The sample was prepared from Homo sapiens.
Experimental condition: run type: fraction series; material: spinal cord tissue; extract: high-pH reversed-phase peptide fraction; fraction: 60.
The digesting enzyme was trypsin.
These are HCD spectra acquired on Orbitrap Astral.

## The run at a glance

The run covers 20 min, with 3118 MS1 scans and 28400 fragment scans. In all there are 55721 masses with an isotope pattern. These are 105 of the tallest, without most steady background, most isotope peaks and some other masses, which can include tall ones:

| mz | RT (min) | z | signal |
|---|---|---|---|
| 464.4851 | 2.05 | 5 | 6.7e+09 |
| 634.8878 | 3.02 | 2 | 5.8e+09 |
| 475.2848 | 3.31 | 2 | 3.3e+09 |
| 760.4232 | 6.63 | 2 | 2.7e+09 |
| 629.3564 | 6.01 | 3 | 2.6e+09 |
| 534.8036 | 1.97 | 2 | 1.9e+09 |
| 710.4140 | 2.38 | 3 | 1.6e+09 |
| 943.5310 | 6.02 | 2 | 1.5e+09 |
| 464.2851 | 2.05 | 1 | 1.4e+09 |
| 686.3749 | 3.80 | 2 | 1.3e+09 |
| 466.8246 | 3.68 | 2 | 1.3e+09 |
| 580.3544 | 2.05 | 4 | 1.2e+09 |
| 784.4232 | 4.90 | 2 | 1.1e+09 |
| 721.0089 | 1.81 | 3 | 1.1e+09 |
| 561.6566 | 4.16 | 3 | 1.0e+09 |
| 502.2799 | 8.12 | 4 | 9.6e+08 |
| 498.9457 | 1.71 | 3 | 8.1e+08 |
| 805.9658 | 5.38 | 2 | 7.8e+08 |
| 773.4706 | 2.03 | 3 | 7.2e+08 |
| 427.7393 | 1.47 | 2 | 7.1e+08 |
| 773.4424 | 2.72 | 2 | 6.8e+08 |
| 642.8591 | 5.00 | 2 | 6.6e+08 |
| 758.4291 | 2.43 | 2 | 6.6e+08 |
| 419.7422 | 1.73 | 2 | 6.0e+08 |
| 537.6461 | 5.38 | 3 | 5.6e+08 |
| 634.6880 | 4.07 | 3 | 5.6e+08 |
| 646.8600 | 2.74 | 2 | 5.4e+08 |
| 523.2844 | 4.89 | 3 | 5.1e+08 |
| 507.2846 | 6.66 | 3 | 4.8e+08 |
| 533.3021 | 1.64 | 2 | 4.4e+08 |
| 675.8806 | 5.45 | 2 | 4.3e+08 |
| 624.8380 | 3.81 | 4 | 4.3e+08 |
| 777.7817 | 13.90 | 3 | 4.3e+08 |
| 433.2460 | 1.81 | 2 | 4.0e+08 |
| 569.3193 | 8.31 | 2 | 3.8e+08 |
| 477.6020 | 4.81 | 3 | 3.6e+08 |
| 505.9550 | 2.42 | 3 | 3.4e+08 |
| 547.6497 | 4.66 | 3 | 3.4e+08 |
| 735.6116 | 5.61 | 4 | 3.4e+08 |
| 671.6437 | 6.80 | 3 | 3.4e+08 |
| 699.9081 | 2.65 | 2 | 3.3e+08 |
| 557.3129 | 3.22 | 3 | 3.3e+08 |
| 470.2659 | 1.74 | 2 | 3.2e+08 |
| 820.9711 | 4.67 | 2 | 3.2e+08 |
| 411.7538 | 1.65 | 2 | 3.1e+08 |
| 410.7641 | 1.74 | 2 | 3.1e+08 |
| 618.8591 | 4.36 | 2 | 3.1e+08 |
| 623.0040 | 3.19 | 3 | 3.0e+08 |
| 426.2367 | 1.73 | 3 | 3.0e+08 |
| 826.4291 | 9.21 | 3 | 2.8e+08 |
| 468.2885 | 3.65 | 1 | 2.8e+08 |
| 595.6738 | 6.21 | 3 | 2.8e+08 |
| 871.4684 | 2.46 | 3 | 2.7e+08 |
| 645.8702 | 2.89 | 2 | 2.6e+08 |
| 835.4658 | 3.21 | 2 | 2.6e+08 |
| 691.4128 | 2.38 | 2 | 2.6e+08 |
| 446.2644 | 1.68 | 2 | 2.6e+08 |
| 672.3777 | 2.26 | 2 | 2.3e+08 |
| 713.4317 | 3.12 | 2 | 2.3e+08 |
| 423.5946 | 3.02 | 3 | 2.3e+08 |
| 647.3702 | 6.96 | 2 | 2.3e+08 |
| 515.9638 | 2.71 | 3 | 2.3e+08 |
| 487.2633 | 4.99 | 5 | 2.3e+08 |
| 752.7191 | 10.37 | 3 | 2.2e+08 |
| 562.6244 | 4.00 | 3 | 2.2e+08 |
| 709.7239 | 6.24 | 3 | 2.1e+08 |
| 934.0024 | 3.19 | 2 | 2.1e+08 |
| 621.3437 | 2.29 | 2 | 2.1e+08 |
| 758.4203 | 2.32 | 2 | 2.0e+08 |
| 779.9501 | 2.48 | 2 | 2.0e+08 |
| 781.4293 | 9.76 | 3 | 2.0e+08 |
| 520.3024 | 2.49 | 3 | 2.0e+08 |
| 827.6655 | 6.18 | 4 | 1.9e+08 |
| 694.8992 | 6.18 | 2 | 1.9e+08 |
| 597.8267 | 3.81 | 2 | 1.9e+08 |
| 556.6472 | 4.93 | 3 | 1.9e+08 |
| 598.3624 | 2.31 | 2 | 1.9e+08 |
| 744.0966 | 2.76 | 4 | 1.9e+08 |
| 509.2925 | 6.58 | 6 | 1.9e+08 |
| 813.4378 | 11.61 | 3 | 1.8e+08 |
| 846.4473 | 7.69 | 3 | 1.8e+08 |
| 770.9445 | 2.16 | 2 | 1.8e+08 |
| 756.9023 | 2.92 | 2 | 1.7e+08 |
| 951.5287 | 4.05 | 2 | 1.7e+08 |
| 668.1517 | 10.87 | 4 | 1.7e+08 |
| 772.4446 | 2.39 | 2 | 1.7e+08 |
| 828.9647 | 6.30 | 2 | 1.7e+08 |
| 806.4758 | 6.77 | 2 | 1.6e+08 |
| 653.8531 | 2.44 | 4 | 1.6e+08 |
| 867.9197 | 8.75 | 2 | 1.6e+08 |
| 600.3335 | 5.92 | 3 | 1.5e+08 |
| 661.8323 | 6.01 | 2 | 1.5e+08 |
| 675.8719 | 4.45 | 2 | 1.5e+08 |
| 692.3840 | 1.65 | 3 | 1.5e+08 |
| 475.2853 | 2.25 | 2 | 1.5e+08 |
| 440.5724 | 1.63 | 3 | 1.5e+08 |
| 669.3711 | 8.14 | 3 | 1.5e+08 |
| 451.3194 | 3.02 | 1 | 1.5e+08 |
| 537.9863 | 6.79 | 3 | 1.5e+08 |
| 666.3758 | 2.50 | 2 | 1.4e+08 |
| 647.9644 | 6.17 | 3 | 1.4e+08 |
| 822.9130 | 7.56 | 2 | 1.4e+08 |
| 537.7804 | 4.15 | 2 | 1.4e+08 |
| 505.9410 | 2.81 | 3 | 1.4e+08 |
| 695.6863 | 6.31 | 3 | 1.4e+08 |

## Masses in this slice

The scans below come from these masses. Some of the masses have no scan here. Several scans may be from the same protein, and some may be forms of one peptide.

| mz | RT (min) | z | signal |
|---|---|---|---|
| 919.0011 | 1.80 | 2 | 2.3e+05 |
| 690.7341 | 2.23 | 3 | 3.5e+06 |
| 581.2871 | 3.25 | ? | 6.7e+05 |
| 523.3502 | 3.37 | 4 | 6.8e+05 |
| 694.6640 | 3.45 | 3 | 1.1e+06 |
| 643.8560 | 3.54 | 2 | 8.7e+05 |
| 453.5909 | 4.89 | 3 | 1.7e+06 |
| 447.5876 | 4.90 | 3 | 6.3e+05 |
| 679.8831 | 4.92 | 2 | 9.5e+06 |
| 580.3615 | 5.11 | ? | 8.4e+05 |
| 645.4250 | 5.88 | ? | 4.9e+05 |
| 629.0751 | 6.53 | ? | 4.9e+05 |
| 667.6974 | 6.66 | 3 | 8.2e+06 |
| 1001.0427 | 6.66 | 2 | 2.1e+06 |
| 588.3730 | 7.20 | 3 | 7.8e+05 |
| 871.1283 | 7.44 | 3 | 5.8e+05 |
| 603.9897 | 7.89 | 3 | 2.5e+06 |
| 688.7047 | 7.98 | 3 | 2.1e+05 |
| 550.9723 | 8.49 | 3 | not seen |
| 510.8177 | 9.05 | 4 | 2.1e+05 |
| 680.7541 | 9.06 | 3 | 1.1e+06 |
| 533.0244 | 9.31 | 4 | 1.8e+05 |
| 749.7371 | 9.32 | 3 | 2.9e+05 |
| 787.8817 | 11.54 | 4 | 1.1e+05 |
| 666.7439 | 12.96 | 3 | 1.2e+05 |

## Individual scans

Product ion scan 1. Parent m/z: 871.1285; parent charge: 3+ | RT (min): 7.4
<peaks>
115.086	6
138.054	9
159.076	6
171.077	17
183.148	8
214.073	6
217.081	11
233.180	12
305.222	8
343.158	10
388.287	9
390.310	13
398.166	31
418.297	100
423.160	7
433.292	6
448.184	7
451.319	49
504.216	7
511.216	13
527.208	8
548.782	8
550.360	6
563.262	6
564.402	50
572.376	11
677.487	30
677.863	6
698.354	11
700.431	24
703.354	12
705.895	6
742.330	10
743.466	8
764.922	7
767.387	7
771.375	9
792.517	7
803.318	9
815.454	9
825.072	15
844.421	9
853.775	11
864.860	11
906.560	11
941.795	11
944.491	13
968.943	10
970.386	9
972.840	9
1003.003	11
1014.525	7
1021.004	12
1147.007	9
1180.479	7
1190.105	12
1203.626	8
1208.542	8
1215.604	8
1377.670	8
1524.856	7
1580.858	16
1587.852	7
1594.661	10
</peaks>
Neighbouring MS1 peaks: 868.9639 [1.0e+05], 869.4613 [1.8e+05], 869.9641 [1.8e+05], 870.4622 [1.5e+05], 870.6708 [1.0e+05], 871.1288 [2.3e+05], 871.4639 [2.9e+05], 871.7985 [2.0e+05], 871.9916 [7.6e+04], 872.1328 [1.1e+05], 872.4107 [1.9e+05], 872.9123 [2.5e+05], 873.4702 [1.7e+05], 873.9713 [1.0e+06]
Possible peptides: {"[TMTpro]-LPGQDESTAGTSEQNDILK[TMTpro]": 0.99}
Peaks accounted for: 159.076 internal GT; 217.081 internal ES; 343.158 internal NDI; 390.310 a(1); 398.166 internal PGQD; 418.297 b(1); 451.319 y(1); 527.208 internal PGQDE; 564.402 y(2); 572.376 b(3); 677.487 y(3); 700.431 b(4); 792.517 y(4); 815.454 b(5); 906.560 y(5); 944.491 b(6); 1014.525 b(7)-NH3; 1203.626 b(9); 1580.858 y(12)

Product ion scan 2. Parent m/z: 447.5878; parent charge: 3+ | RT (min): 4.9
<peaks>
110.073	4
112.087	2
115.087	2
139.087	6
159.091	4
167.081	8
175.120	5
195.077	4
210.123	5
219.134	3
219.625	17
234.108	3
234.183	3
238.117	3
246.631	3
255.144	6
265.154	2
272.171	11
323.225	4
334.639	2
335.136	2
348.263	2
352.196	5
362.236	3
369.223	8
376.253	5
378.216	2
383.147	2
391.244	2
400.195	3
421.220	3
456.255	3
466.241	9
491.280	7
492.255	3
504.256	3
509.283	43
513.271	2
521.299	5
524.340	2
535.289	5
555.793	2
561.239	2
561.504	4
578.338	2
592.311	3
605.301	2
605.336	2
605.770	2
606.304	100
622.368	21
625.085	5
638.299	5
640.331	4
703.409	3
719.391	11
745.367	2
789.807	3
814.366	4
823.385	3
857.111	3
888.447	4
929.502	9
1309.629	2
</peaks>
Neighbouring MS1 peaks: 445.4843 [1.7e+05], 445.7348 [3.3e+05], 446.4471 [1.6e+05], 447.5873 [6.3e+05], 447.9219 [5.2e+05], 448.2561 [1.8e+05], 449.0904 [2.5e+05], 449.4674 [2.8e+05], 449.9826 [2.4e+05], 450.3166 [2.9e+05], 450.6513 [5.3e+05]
Possible peptides: {"[TMTpro]-ADDILAS[Dehydrated]PPR": 0.90}
Peaks accounted for: 112.087 imm. R-NH3; 139.087 internal S[Dehydrated]P-CO; 167.081 internal S[Dehydrated]P; 175.120 y(1); 219.625 y(4)++; 238.117 internal AS[Dehydrated]P; 246.631 y(5)-NH3++; 255.144 y(5)++; 272.171 y(2); 348.263 a(1); 352.196 y(3)-NH3; 369.223 y(3); 376.253 b(1); 421.220 y(4)-NH3; 491.280 b(2); 492.255 y(5)-NH3; 509.283 y(5); 605.336 y(6)-NH3; 606.304 b(3); 622.368 y(6); 719.391 b(4)

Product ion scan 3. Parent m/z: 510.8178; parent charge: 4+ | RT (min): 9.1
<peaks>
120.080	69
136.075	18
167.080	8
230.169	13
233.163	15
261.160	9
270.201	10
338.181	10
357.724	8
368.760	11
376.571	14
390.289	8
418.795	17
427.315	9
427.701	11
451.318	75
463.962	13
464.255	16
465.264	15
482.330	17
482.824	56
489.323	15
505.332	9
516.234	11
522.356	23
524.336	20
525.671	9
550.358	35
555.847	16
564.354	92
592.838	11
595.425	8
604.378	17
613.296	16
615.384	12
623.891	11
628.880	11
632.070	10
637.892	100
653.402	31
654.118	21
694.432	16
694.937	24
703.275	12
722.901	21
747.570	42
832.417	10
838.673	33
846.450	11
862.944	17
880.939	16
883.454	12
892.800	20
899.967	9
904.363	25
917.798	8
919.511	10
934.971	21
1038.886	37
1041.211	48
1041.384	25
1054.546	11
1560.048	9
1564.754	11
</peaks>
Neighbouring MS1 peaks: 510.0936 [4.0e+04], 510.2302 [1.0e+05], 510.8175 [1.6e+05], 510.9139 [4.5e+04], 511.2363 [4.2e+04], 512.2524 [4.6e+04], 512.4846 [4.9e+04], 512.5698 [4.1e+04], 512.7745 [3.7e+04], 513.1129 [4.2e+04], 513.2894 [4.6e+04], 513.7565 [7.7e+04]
Possible peptides: {"[TMTpro]-K[TMTpro]VQYFLMAK[TMTpro]": 0.99}
Peaks accounted for: 120.080 imm. F; 136.075 imm. Y; 418.795 b(2)++; 451.318 y(1); 482.824 b(3)++; 505.332 y(2)-NH3; 522.356 y(2); 555.847 b(4)-NH3++; 564.354 b(4)++; 628.880 b(5)-H2O++; 637.892 b(5)++; 653.402 y(3); 694.432 b(6)++; 694.937 b(6)++ 13C

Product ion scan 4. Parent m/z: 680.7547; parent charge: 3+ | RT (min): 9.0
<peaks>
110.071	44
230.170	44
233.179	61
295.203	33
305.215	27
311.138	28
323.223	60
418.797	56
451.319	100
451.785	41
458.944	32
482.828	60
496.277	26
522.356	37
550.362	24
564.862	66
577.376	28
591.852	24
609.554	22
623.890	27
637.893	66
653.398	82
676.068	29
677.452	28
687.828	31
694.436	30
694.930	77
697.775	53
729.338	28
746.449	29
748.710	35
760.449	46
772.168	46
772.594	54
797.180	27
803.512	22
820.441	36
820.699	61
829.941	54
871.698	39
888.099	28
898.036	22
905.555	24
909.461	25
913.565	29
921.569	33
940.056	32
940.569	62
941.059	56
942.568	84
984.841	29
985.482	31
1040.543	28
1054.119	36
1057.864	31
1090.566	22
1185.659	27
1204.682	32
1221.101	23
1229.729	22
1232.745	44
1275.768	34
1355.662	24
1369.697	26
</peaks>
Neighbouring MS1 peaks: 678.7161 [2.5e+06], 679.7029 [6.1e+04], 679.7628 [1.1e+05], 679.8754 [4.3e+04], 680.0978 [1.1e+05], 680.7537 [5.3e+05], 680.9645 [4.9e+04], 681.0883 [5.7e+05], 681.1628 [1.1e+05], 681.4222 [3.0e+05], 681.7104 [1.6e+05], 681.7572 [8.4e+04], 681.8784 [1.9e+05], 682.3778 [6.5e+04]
The same neutral mass as scan 3, in a different charge state and at about the same time. The peaks in common include that scan's b(2)++, b(3)++, b(5)++, b(6)++, y(1), y(2) and y(3).
Possible peptides: {"[TMTpro]-K[TMTpro]VQYFLMAK[TMTpro]": 0.99}
Peaks accounted for: 305.215 intact tag; 418.797 b(2)++; 451.319 y(1); 482.828 b(3)++; 522.356 y(2); 637.893 b(5)++; 653.398 y(3); 694.436 b(6)++; 913.565 y(5); 1204.682 y(7)

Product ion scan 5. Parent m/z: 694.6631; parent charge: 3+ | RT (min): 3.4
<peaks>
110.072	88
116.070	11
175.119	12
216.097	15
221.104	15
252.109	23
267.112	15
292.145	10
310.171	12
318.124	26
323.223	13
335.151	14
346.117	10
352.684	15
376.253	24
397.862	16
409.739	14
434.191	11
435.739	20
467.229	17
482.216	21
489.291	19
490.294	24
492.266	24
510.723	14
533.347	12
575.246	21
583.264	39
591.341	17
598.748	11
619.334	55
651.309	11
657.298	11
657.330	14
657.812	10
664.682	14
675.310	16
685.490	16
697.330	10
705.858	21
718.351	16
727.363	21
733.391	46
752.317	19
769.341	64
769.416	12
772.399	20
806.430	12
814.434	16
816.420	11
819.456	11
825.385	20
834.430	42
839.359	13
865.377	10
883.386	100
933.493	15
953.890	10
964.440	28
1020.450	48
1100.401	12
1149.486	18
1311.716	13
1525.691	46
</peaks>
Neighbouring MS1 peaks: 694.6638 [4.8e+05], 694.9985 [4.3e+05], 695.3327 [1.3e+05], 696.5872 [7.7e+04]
Possible peptides: {"[TMTpro]-ANENTVEHNWTFC[Carbamidomethyl]R": 0.99}
Peaks accounted for: 110.072 imm. H; 175.119 y(1); 216.097 internal NT; 252.109 internal HN; 318.124 y(2)-NH3; 335.151 y(2); 376.253 b(1); 482.216 y(3); 490.294 b(2); 510.723 y(7)++; 575.246 y(8)++; 583.264 y(4); 591.341 a(3); 619.334 b(3); 657.330 b(9)++; 675.310 y(10)++; 733.391 b(4); 752.317 y(5)-NH3; 769.341 y(5); 806.430 a(5); 816.420 b(5)-H2O; 834.430 b(5); 865.377 y(6)-H2O; 883.386 y(6); 933.493 b(6); 1020.450 y(7); 1149.486 y(8)

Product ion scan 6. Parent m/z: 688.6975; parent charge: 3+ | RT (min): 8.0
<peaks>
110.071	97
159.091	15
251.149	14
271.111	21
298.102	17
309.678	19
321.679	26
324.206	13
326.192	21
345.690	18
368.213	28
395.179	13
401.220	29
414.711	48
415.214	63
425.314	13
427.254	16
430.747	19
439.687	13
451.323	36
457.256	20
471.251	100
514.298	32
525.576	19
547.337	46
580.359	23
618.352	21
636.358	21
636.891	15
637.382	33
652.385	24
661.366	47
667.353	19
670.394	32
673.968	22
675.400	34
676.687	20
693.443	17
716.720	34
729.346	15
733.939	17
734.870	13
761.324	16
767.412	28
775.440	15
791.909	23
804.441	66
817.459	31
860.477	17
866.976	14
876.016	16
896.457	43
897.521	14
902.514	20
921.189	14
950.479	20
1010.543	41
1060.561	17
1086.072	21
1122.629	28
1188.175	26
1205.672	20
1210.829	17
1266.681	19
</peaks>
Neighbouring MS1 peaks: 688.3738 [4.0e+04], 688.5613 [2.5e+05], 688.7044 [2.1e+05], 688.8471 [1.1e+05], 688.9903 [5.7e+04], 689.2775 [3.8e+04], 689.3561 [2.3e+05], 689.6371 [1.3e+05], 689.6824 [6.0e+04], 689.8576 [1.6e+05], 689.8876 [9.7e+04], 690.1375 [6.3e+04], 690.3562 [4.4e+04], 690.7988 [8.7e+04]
Possible peptides: {"[TMTpro]-QNALEAEWRTVQ[Deamidated]ASR": 0.25, "[TMTpro]-QNALEAEWRTVQASR isolated at M+1": 0.10, "none of these": 0.65}
The extra dalton could be deamidation or an isotope peak.
Peaks accounted for, taking the likeliest candidate: 159.091 imm. W; 401.220 y(7)-NH3++; 618.352 b(3); 860.477 b(5); 1060.561 b(7)

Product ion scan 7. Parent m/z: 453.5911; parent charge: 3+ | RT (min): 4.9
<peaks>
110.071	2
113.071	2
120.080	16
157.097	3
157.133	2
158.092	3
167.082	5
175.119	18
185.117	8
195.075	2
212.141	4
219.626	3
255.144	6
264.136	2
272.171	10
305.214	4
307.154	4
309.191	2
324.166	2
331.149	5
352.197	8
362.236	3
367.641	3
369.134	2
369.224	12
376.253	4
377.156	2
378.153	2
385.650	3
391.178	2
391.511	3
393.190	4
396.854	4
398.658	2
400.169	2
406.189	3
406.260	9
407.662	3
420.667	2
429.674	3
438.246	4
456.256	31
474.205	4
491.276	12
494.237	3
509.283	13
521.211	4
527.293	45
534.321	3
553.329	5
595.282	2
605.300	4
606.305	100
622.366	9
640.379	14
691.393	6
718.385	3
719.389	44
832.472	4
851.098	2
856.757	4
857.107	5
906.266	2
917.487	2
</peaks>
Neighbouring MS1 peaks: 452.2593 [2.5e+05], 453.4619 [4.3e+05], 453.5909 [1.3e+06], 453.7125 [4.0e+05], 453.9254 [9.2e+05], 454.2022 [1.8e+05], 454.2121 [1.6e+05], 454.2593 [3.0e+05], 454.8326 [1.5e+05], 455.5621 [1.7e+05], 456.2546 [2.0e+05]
Relative to scan 2, the neutral mass is about 18.01 Da heavier. The peaks in common include that scan's b(1), b(2), b(3), b(4), y(1), y(2) and y(3). Shifted by that mass: that scan's y(5) to 527.293, y(6) to 640.379.
Possible peptides: {"[TMTpro]-ADDILASPPR": 0.99}
Peaks accounted for: 158.092 y(1)-NH3; 175.119 y(1); 185.117 y(3)++; 219.626 y(4)-H2O++; 255.144 y(2)-NH3; 272.171 y(2); 305.214 intact tag; 352.197 y(3)-NH3; 369.224 y(3); 376.253 b(1); 438.246 y(4)-H2O; 456.256 y(4); 491.276 b(2); 509.283 y(5)-H2O; 527.293 y(5); 606.305 b(3); 622.366 y(6)-H2O; 640.379 y(6); 691.393 a(4); 719.389 b(4); 832.472 b(5)

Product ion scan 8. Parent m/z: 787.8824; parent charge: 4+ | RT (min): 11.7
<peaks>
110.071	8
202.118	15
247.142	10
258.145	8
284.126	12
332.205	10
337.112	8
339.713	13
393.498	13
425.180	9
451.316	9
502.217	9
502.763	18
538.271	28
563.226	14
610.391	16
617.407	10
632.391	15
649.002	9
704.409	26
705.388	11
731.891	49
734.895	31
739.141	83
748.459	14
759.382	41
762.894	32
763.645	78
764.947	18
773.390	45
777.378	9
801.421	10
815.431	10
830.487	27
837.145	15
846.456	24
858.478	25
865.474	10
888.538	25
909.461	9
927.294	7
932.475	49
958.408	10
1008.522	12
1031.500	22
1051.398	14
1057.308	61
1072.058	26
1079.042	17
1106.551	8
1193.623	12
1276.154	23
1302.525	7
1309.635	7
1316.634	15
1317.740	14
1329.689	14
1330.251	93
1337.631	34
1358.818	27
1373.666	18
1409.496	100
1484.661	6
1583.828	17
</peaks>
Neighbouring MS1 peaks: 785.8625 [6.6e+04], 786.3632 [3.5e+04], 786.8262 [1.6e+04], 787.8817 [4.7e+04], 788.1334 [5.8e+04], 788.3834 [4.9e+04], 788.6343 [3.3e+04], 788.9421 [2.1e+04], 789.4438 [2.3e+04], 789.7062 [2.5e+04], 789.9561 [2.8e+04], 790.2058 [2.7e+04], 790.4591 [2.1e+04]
Possible peptides: no reliable match

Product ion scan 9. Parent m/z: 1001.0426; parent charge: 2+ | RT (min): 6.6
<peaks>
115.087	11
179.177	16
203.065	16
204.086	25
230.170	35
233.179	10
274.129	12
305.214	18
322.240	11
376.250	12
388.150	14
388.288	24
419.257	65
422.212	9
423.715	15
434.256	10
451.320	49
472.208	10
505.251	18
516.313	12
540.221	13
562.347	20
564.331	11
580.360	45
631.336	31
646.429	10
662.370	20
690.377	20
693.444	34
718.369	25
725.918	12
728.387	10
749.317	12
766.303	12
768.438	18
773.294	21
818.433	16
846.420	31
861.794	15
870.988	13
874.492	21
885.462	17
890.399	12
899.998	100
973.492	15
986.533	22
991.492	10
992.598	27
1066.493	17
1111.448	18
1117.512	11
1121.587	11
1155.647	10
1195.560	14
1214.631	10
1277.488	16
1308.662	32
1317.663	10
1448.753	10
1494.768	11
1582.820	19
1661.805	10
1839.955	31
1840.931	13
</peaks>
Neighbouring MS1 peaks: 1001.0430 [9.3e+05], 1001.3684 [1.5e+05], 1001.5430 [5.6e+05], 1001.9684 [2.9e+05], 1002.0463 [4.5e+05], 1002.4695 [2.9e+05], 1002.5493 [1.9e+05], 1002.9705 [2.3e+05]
Possible peptides: {"[TMTpro]-NPDSQYGELIEK[TMTpro]": 0.99}
Peaks accounted for: 305.214 intact tag; 419.257 b(1); 451.320 y(1); 516.313 b(2); 562.347 y(2)-H2O; 580.360 y(2); 631.336 b(3); 690.377 a(4); 693.444 y(3); 718.369 b(4); 818.433 a(5); 846.420 b(5); 991.492 b(6)-H2O; 992.598 y(6); 1066.493 b(7); 1155.647 y(7); 1195.560 b(8); 1308.662 b(9); 1582.820 y(11)

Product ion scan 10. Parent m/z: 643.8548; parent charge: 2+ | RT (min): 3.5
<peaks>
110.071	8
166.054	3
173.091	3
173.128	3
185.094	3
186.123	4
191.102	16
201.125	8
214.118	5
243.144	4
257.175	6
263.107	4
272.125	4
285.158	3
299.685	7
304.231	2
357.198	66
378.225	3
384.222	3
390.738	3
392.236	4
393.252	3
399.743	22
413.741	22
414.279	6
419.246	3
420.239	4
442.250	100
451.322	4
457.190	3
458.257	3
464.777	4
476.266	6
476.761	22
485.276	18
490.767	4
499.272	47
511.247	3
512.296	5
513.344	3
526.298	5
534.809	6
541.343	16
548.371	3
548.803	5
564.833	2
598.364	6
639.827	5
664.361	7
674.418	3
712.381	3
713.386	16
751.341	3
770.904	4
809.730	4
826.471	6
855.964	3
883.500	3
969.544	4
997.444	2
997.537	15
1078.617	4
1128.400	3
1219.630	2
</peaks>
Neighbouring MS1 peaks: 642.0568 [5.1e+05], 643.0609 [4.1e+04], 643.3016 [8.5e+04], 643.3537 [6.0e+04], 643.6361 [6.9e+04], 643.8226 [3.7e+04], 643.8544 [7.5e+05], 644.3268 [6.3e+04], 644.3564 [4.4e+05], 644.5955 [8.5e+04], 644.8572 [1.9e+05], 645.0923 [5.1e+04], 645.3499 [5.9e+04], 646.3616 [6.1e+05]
Possible peptides: {"[TMTpro]-HVGDLGNVTA": 0.99}
Peaks accounted for: 110.071 imm. H; 173.091 y(2)-H2O; 173.128 internal VT-CO; 186.123 internal NV-CO; 191.102 y(2); 201.125 internal VT; 214.118 internal NV; 272.125 internal VGD; 285.158 internal LGN; 384.222 internal LGNV; 413.741 b(5)++; 414.279 a(1); 442.250 b(6)++; 499.272 b(7)++; 513.344 a(2); 541.343 b(2); 548.803 b(8)++; 598.364 b(3); 713.386 b(4); 826.471 b(5); 883.500 b(6); 969.544 a(7); 997.537 b(7)

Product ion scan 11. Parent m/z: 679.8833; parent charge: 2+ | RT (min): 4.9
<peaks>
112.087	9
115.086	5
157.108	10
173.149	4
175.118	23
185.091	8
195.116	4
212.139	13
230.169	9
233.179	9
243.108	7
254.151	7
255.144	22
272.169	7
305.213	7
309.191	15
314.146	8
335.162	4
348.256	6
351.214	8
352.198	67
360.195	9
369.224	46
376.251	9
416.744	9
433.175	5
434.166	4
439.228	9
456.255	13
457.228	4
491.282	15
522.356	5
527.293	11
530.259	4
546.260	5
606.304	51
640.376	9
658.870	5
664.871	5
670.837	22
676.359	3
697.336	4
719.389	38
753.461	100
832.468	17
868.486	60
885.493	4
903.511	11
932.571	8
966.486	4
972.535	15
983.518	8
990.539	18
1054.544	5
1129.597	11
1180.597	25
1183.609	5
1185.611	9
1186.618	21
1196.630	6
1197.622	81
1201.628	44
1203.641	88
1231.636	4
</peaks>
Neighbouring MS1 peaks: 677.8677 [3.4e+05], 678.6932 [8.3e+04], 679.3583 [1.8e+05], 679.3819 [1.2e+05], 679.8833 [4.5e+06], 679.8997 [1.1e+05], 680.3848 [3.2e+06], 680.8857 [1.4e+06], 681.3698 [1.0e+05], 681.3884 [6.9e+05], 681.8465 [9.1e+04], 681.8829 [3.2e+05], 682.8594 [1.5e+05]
The same neutral mass as scan 7, in a different charge state and at about the same time. Shared peaks include that scan's b(4), b(5), y(1), y(2), y(3), y(4), y(5) and y(6).
Possible peptides: {"[TMTpro]-ADDILASPPR": 0.99}
Peaks accounted for: 112.087 imm. R-NH3; 157.108 y(1)-H2O; 175.118 y(1); 185.091 internal SP; 255.144 y(2)-NH3; 272.169 y(2); 305.213 intact tag; 348.256 a(1); 351.214 y(3)-H2O; 352.198 y(3)-NH3; 369.224 y(3); 376.251 b(1); 439.228 y(4)-NH3; 456.255 y(4); 457.228 internal DDIL; 491.282 b(2); 527.293 y(5); 606.304 b(3); 640.376 y(6); 719.389 b(4); 753.461 y(7); 832.468 b(5); 868.486 y(8); 885.493 b(6)-H2O; 903.511 b(6); 966.486 y(9)-NH3; 972.535 b(7)-H2O; 983.518 y(9); 990.539 b(7)

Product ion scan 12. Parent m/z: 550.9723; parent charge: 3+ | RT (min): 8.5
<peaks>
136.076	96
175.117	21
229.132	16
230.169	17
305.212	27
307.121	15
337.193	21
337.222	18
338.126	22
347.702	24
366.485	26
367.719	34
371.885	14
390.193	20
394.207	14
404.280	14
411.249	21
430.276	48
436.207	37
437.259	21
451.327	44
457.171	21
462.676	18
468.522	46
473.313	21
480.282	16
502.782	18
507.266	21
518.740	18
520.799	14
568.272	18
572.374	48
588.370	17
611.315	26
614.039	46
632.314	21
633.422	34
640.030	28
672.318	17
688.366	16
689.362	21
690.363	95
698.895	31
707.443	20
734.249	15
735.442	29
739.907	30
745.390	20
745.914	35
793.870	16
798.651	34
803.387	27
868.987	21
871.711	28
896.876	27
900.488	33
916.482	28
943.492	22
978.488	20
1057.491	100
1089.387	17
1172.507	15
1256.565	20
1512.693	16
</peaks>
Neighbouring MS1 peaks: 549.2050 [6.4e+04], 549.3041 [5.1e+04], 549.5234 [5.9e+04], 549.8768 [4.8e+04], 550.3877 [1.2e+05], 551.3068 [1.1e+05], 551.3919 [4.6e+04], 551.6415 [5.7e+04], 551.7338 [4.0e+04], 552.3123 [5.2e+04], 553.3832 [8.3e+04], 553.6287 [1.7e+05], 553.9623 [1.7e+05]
Possible peptides: {"[TMTpro]-PAVYIDEEALAR": 0.99}
Peaks accounted for: 136.076 imm. Y; 175.117 y(1); 229.132 y(2)-NH3; 430.276 y(4); 473.313 b(2); 572.374 b(3); 688.366 y(6); 707.443 a(4); 735.442 b(4); 803.387 y(7); 916.482 y(8)

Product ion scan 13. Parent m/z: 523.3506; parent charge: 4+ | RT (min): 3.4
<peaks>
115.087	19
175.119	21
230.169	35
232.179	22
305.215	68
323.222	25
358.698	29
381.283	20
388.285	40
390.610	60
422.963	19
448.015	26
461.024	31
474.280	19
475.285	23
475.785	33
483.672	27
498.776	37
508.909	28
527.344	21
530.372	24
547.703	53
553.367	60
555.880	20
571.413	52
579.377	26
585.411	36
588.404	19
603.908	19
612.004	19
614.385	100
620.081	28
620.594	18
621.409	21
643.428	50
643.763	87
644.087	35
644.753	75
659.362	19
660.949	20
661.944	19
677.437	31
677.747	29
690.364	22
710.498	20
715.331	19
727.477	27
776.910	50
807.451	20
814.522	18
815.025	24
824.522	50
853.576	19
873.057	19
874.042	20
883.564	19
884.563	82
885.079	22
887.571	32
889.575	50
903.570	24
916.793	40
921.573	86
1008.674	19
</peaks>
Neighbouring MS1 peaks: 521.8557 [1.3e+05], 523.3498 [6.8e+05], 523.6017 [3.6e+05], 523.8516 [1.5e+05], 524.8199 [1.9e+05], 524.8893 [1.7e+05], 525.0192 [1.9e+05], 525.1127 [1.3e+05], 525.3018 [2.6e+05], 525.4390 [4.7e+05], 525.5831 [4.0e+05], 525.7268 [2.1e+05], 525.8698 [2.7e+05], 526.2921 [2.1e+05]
Possible peptides: {"[TMTpro]-K[TMTpro]K[TMTpro]PPIYK[TMTpro]": 0.98}
Peaks accounted for: 305.215 intact tag; 390.610 b(2)+++; 422.963 b(3)+++; 585.411 b(2)++; 614.385 y(2); 677.437 y(6)++; 727.477 y(3); 824.522 y(4); 921.573 y(5)

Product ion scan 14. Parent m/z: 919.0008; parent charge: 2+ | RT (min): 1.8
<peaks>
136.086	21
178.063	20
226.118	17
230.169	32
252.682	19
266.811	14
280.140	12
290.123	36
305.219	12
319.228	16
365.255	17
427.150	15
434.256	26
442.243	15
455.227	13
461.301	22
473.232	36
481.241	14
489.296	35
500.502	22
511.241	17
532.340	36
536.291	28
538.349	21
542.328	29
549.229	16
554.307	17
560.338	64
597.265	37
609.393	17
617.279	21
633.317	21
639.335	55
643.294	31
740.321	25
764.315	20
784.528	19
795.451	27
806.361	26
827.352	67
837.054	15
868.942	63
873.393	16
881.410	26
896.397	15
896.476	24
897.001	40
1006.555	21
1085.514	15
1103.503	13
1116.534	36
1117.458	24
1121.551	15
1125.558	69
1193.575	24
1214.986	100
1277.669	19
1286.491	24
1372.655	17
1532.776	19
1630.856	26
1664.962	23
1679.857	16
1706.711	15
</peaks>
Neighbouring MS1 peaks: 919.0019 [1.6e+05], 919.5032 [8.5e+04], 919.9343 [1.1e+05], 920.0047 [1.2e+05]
Possible peptides: {"[TMTpro]-PSAPQQEGEASK[TMTpro]": 0.50, "none of these": 0.50}
Peaks accounted for: 461.301 a(2); 489.296 b(2); 532.340 a(3); 538.349 y(2); 542.328 b(3)-H2O; 560.338 b(3); 609.393 y(3); 639.335 y(9)++; 795.451 y(5); 896.476 b(6)-NH3; 1277.669 y(9)

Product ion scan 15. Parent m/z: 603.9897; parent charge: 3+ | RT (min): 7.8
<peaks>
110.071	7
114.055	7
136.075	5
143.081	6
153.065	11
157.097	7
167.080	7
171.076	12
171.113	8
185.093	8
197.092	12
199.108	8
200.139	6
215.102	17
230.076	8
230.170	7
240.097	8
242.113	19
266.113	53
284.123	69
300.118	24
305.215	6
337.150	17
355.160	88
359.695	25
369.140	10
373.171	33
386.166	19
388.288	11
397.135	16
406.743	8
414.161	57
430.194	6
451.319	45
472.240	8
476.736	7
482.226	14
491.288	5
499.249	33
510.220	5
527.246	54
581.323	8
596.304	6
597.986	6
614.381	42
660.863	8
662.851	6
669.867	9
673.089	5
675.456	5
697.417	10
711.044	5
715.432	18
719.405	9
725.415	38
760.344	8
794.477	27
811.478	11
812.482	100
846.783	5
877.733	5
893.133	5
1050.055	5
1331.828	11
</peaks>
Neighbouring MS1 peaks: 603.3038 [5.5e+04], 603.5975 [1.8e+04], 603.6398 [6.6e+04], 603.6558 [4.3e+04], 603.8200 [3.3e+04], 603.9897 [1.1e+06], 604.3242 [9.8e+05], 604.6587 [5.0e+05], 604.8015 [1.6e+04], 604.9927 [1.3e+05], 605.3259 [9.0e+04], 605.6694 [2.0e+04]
Possible peptides: {"[Acetyl]-ATSAVPSDNLPTYK[TMTpro]": 0.99}
Peaks accounted for: 114.055 b(1); 136.075 imm. Y; 157.097 internal PS-CO; 167.080 internal PS-H2O; 171.113 internal AV; 185.093 internal PS; 197.092 b(2)-H2O; 199.108 internal PT; 215.102 b(2); 230.076 internal DN; 284.123 b(3)-H2O; 300.118 internal PSD; 305.215 intact tag; 355.160 b(4)-H2O; 373.171 b(4); 406.743 y(4)++; 414.161 internal PSDN; 430.194 internal SDNL; 451.319 y(1); 472.240 b(5); 527.246 internal PSDNL; 597.986 precursor-H2O+++; 614.381 y(2); 660.863 y(9)-H2O++; 669.867 y(9)++; 697.417 y(3)-H2O; 715.432 y(3); 719.405 y(10)++; 794.477 y(4)-H2O; 812.482 y(4)

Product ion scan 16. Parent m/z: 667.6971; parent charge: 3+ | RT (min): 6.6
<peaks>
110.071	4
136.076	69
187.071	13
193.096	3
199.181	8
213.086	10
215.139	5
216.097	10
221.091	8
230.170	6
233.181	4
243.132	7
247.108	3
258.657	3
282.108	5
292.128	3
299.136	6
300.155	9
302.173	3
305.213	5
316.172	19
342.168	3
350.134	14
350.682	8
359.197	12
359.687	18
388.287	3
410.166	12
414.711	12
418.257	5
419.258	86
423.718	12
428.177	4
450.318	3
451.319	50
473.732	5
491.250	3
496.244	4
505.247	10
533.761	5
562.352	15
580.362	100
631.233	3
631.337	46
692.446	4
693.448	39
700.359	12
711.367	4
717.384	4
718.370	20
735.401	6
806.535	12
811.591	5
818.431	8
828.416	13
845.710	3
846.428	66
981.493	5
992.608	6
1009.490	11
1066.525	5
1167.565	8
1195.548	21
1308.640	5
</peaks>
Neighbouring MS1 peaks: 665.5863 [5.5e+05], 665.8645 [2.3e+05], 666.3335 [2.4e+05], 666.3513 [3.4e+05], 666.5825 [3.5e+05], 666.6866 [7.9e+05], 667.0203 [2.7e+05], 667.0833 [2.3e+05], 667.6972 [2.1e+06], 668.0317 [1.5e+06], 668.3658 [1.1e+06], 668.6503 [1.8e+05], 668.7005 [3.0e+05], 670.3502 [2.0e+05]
Same neutral mass as scan 9, at another charge and at about the same time. Recurring here: that scan's b(3), b(4), b(5), b(8), b(9), y(1), y(2) and y(3).
Possible peptides: {"[TMTpro]-NPDSQYGELIEK[TMTpro]": 0.99}
Peaks accounted for: 136.076 imm. Y; 187.071 internal GE; 193.096 internal YG-CO; 213.086 internal PD; 215.139 internal EL-CO; 216.097 internal SQ; 221.091 internal YG; 243.132 internal EL; 292.128 internal QY; 300.155 internal GEL; 305.213 intact tag; 350.134 internal YGE; 419.258 b(1); 428.177 internal PDSQ; 451.319 y(1); 562.352 y(2)-H2O; 580.362 y(2); 631.337 b(3); 693.448 y(3); 700.359 b(4)-H2O; 718.370 b(4); 806.535 y(4); 818.431 a(5); 828.416 b(5)-H2O; 846.428 b(5); 981.493 a(6); 1009.490 b(6); 1167.565 a(8); 1195.548 b(8); 1308.640 b(9)

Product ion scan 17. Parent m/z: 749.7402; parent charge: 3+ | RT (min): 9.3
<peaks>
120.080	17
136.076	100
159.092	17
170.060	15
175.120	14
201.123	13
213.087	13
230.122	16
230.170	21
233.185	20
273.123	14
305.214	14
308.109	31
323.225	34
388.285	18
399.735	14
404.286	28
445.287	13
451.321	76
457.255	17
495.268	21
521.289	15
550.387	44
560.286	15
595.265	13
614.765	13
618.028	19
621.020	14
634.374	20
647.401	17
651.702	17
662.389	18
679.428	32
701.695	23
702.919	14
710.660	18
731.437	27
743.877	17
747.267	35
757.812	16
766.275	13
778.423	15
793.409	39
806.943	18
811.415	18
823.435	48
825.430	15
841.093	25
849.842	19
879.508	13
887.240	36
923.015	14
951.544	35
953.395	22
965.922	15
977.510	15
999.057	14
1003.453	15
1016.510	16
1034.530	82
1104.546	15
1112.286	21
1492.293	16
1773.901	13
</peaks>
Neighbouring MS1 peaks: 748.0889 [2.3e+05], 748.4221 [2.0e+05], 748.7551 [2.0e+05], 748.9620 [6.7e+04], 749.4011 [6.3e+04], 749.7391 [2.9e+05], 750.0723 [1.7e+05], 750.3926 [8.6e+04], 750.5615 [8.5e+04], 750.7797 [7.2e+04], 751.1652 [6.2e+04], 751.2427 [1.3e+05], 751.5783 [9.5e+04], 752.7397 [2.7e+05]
Possible peptides: {"[TMTpro]-TDLDLDGYVSGQEVK[TMTpro]": 0.99}
Peaks accounted for: 136.076 imm. Y; 305.214 intact tag; 451.321 y(1); 521.289 b(2); 550.387 y(2); 634.374 b(3); 679.428 y(3); 951.544 y(6); 977.510 b(6); 1016.510 b(7)-H2O; 1034.530 b(7)

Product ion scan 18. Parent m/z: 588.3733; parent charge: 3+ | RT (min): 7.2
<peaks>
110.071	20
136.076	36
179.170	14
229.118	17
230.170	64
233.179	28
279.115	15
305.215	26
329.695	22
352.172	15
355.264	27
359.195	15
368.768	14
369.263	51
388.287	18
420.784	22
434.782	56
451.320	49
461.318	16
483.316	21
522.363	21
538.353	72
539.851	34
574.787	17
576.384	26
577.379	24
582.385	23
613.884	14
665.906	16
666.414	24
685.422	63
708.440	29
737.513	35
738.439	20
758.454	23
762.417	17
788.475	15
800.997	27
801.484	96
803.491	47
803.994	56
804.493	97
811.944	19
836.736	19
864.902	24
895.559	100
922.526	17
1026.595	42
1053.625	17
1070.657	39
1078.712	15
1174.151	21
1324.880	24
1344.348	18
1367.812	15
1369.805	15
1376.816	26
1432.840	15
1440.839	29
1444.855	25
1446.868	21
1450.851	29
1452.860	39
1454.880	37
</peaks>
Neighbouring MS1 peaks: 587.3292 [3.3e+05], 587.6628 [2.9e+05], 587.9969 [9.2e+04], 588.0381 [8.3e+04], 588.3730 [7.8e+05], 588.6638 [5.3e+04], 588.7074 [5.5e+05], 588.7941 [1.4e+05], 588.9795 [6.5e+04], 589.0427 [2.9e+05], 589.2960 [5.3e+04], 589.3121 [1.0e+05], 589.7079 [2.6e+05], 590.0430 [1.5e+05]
Possible peptides: {"[TMTpro]-K[TMTpro]MPLFSK[TMTpro]": 0.99}
Peaks accounted for: 305.215 intact tag; 369.263 b(1)++; 434.782 b(2)++; 451.320 y(1); 538.353 y(2); 539.851 b(4)++; 685.422 y(3); 737.513 b(1); 895.559 y(5); 1026.595 y(6)

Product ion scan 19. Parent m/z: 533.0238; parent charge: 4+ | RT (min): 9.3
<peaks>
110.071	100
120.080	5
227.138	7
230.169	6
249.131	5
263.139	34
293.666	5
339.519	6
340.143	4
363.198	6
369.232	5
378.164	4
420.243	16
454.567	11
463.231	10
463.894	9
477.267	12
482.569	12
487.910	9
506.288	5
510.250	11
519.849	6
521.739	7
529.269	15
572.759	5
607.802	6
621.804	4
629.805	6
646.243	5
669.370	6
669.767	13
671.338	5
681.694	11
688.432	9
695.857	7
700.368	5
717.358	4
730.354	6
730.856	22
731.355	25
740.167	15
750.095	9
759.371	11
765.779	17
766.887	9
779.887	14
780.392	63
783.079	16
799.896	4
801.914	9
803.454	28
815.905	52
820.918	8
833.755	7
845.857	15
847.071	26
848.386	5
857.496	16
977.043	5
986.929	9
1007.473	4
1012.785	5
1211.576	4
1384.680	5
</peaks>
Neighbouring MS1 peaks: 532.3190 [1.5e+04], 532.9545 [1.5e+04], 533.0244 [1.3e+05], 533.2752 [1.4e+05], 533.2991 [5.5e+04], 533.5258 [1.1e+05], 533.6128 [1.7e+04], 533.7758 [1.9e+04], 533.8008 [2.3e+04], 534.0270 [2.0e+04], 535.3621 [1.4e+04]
Possible peptides: {"[TMTpro]-DGHLDRDEFAVAMHLV": 0.99}
Peaks accounted for: 110.071 imm. H; 120.080 imm. F; 340.143 internal AMH; 420.243 b(1); 463.894 b(9)+++; 477.267 b(2); 621.804 b(8)++; 669.370 y(6); 671.338 b(15)+++; 730.856 b(10)++; 731.355 b(10)++ 13C; 780.392 b(11)++; 815.905 b(12)++; 1384.680 y(12)-H2O

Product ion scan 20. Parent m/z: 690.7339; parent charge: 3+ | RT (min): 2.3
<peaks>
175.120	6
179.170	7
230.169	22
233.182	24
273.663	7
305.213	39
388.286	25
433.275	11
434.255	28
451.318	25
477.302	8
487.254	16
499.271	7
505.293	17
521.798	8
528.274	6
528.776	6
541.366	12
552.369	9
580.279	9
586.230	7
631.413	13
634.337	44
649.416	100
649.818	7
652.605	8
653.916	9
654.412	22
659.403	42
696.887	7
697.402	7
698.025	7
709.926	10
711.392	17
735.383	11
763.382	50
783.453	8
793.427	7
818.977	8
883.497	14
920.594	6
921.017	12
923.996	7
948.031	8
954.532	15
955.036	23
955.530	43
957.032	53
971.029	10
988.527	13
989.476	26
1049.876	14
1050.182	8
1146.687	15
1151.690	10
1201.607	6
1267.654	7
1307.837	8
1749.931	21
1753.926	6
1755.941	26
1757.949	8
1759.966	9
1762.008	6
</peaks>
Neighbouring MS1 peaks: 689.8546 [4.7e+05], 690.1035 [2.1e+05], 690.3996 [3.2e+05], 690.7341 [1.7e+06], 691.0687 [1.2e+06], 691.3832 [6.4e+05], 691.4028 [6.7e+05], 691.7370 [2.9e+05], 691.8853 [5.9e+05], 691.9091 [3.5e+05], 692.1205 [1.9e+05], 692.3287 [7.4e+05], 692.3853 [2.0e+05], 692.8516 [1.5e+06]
Possible peptides: {"[TMTpro]-EAEEPEK[TMTpro]PTK[TMTpro]": 0.99}
Peaks accounted for: 305.213 intact tag; 434.255 b(1); 451.318 y(1); 477.302 a(2); 505.293 b(2); 541.366 y(4)++; 552.369 y(2); 631.413 y(3)-H2O; 634.337 b(3); 649.416 y(3); 654.412 y(6)++; 659.403 internal PEK[TMTpro]; 709.926 y(7)-H2O++; 711.392 b(7)++; 735.383 a(4); 763.382 b(4); 783.453 y(8)++; 818.977 y(9)++; 989.476 b(6); 1307.837 y(6)

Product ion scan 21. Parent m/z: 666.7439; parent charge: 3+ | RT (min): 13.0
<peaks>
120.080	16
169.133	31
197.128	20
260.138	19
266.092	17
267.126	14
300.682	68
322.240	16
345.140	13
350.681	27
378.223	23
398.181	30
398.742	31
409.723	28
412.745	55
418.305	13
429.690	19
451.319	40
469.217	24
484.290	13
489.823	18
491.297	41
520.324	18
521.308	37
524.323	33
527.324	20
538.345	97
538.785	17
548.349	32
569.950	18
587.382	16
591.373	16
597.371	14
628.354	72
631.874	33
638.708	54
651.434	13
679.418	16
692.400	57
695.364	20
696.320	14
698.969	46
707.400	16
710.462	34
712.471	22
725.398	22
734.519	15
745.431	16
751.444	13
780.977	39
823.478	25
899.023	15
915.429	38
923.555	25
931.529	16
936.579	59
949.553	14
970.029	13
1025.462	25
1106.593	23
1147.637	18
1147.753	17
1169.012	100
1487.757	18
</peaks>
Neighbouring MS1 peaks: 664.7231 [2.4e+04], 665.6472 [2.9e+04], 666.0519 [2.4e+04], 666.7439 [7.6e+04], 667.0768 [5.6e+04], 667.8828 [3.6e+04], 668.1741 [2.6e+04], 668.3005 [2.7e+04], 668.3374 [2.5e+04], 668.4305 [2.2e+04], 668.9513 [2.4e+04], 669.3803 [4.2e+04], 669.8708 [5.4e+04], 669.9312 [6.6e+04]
Possible peptides: {"[TMTpro]-WHPVVPPFGLIK[TMTpro]": 0.99}
Peaks accounted for: 120.080 imm. F; 412.745 b(4)++; 451.319 y(1); 489.823 y(6)++; 491.297 b(1); 538.345 y(7)++; 628.354 b(2); 707.400 b(3)-H2O; 725.398 b(3); 734.519 y(4); 923.555 b(5)

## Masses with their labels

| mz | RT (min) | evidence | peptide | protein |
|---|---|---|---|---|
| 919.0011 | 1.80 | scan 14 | [TMTpro]-PSAPQQEGEASK[TMTpro] (only a guess) | SNCG, if the peptide is right |
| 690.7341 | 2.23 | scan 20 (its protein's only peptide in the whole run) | [TMTpro]-EAEEPEK[TMTpro]PTK[TMTpro] | TRPM3 (rests on one peptide) |
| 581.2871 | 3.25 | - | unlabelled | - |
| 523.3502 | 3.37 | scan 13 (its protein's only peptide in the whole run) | [TMTpro]-K[TMTpro]K[TMTpro]PPIYK[TMTpro] | DMTN (rests on one peptide) |
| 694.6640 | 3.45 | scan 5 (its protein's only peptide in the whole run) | [TMTpro]-ANENTVEHNWTFC[Carbamidomethyl]R | KCTD6 (rests on one peptide) |
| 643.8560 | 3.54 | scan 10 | [TMTpro]-HVGDLGNVTA | SOD1 |
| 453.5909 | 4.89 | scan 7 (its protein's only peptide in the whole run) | [TMTpro]-ADDILASPPR | COL18A1 (rests on one peptide) |
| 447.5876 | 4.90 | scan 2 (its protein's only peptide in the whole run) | [TMTpro]-ADDILAS[Dehydrated]PPR | COL18A1 (rests on one peptide) |
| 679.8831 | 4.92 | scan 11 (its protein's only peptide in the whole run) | [TMTpro]-ADDILASPPR | COL18A1 (rests on one peptide) |
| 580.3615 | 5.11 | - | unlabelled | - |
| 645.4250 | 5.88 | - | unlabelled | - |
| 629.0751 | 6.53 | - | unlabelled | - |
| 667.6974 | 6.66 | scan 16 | [TMTpro]-NPDSQYGELIEK[TMTpro] | CMPK1 |
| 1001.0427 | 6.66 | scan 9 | [TMTpro]-NPDSQYGELIEK[TMTpro] | CMPK1 |
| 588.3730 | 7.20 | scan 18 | [TMTpro]-K[TMTpro]MPLFSK[TMTpro] | CAB39L |
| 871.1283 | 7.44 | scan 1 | [TMTpro]-LPGQDESTAGTSEQNDILK[TMTpro] | PRRC2C |
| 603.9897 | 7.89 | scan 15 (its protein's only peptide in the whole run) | [Acetyl]-ATSAVPSDNLPTYK[TMTpro] | MRAS (rests on one peptide) |
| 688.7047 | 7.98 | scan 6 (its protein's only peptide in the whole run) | [TMTpro]-QNALEAEWRTVQ[Deamidated]ASR (only a guess) | UTRN, if the peptide is right (rests on one peptide) |
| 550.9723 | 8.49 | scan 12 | [TMTpro]-PAVYIDEEALAR | EPM2A |
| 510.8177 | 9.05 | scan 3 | [TMTpro]-K[TMTpro]VQYFLMAK[TMTpro] | EPM2A |
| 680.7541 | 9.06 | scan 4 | [TMTpro]-K[TMTpro]VQYFLMAK[TMTpro] | EPM2A |
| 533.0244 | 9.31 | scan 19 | [TMTpro]-DGHLDRDEFAVAMHLV | EPS15L1 |
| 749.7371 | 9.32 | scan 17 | [TMTpro]-TDLDLDGYVSGQEVK[TMTpro] | EPS15L1 |
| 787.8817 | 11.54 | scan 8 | unlabelled | - |
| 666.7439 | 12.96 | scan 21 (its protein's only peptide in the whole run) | [TMTpro]-WHPVVPPFGLIK[TMTpro] | CHRD (rests on one peptide) |

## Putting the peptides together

- Scans 3, 4 and 12: 2 peptides of Laforin (EPM2A, O95278). These scans cover residues 291-299 and 301-312 of its 331 residues.
- Scans 17 and 19: 2 peptides of Epidermal growth factor receptor substrate 15-like 1 (EPS15L1, Q9UBC2). These scans cover residues 176-191 and 286-300 of its 864 residues.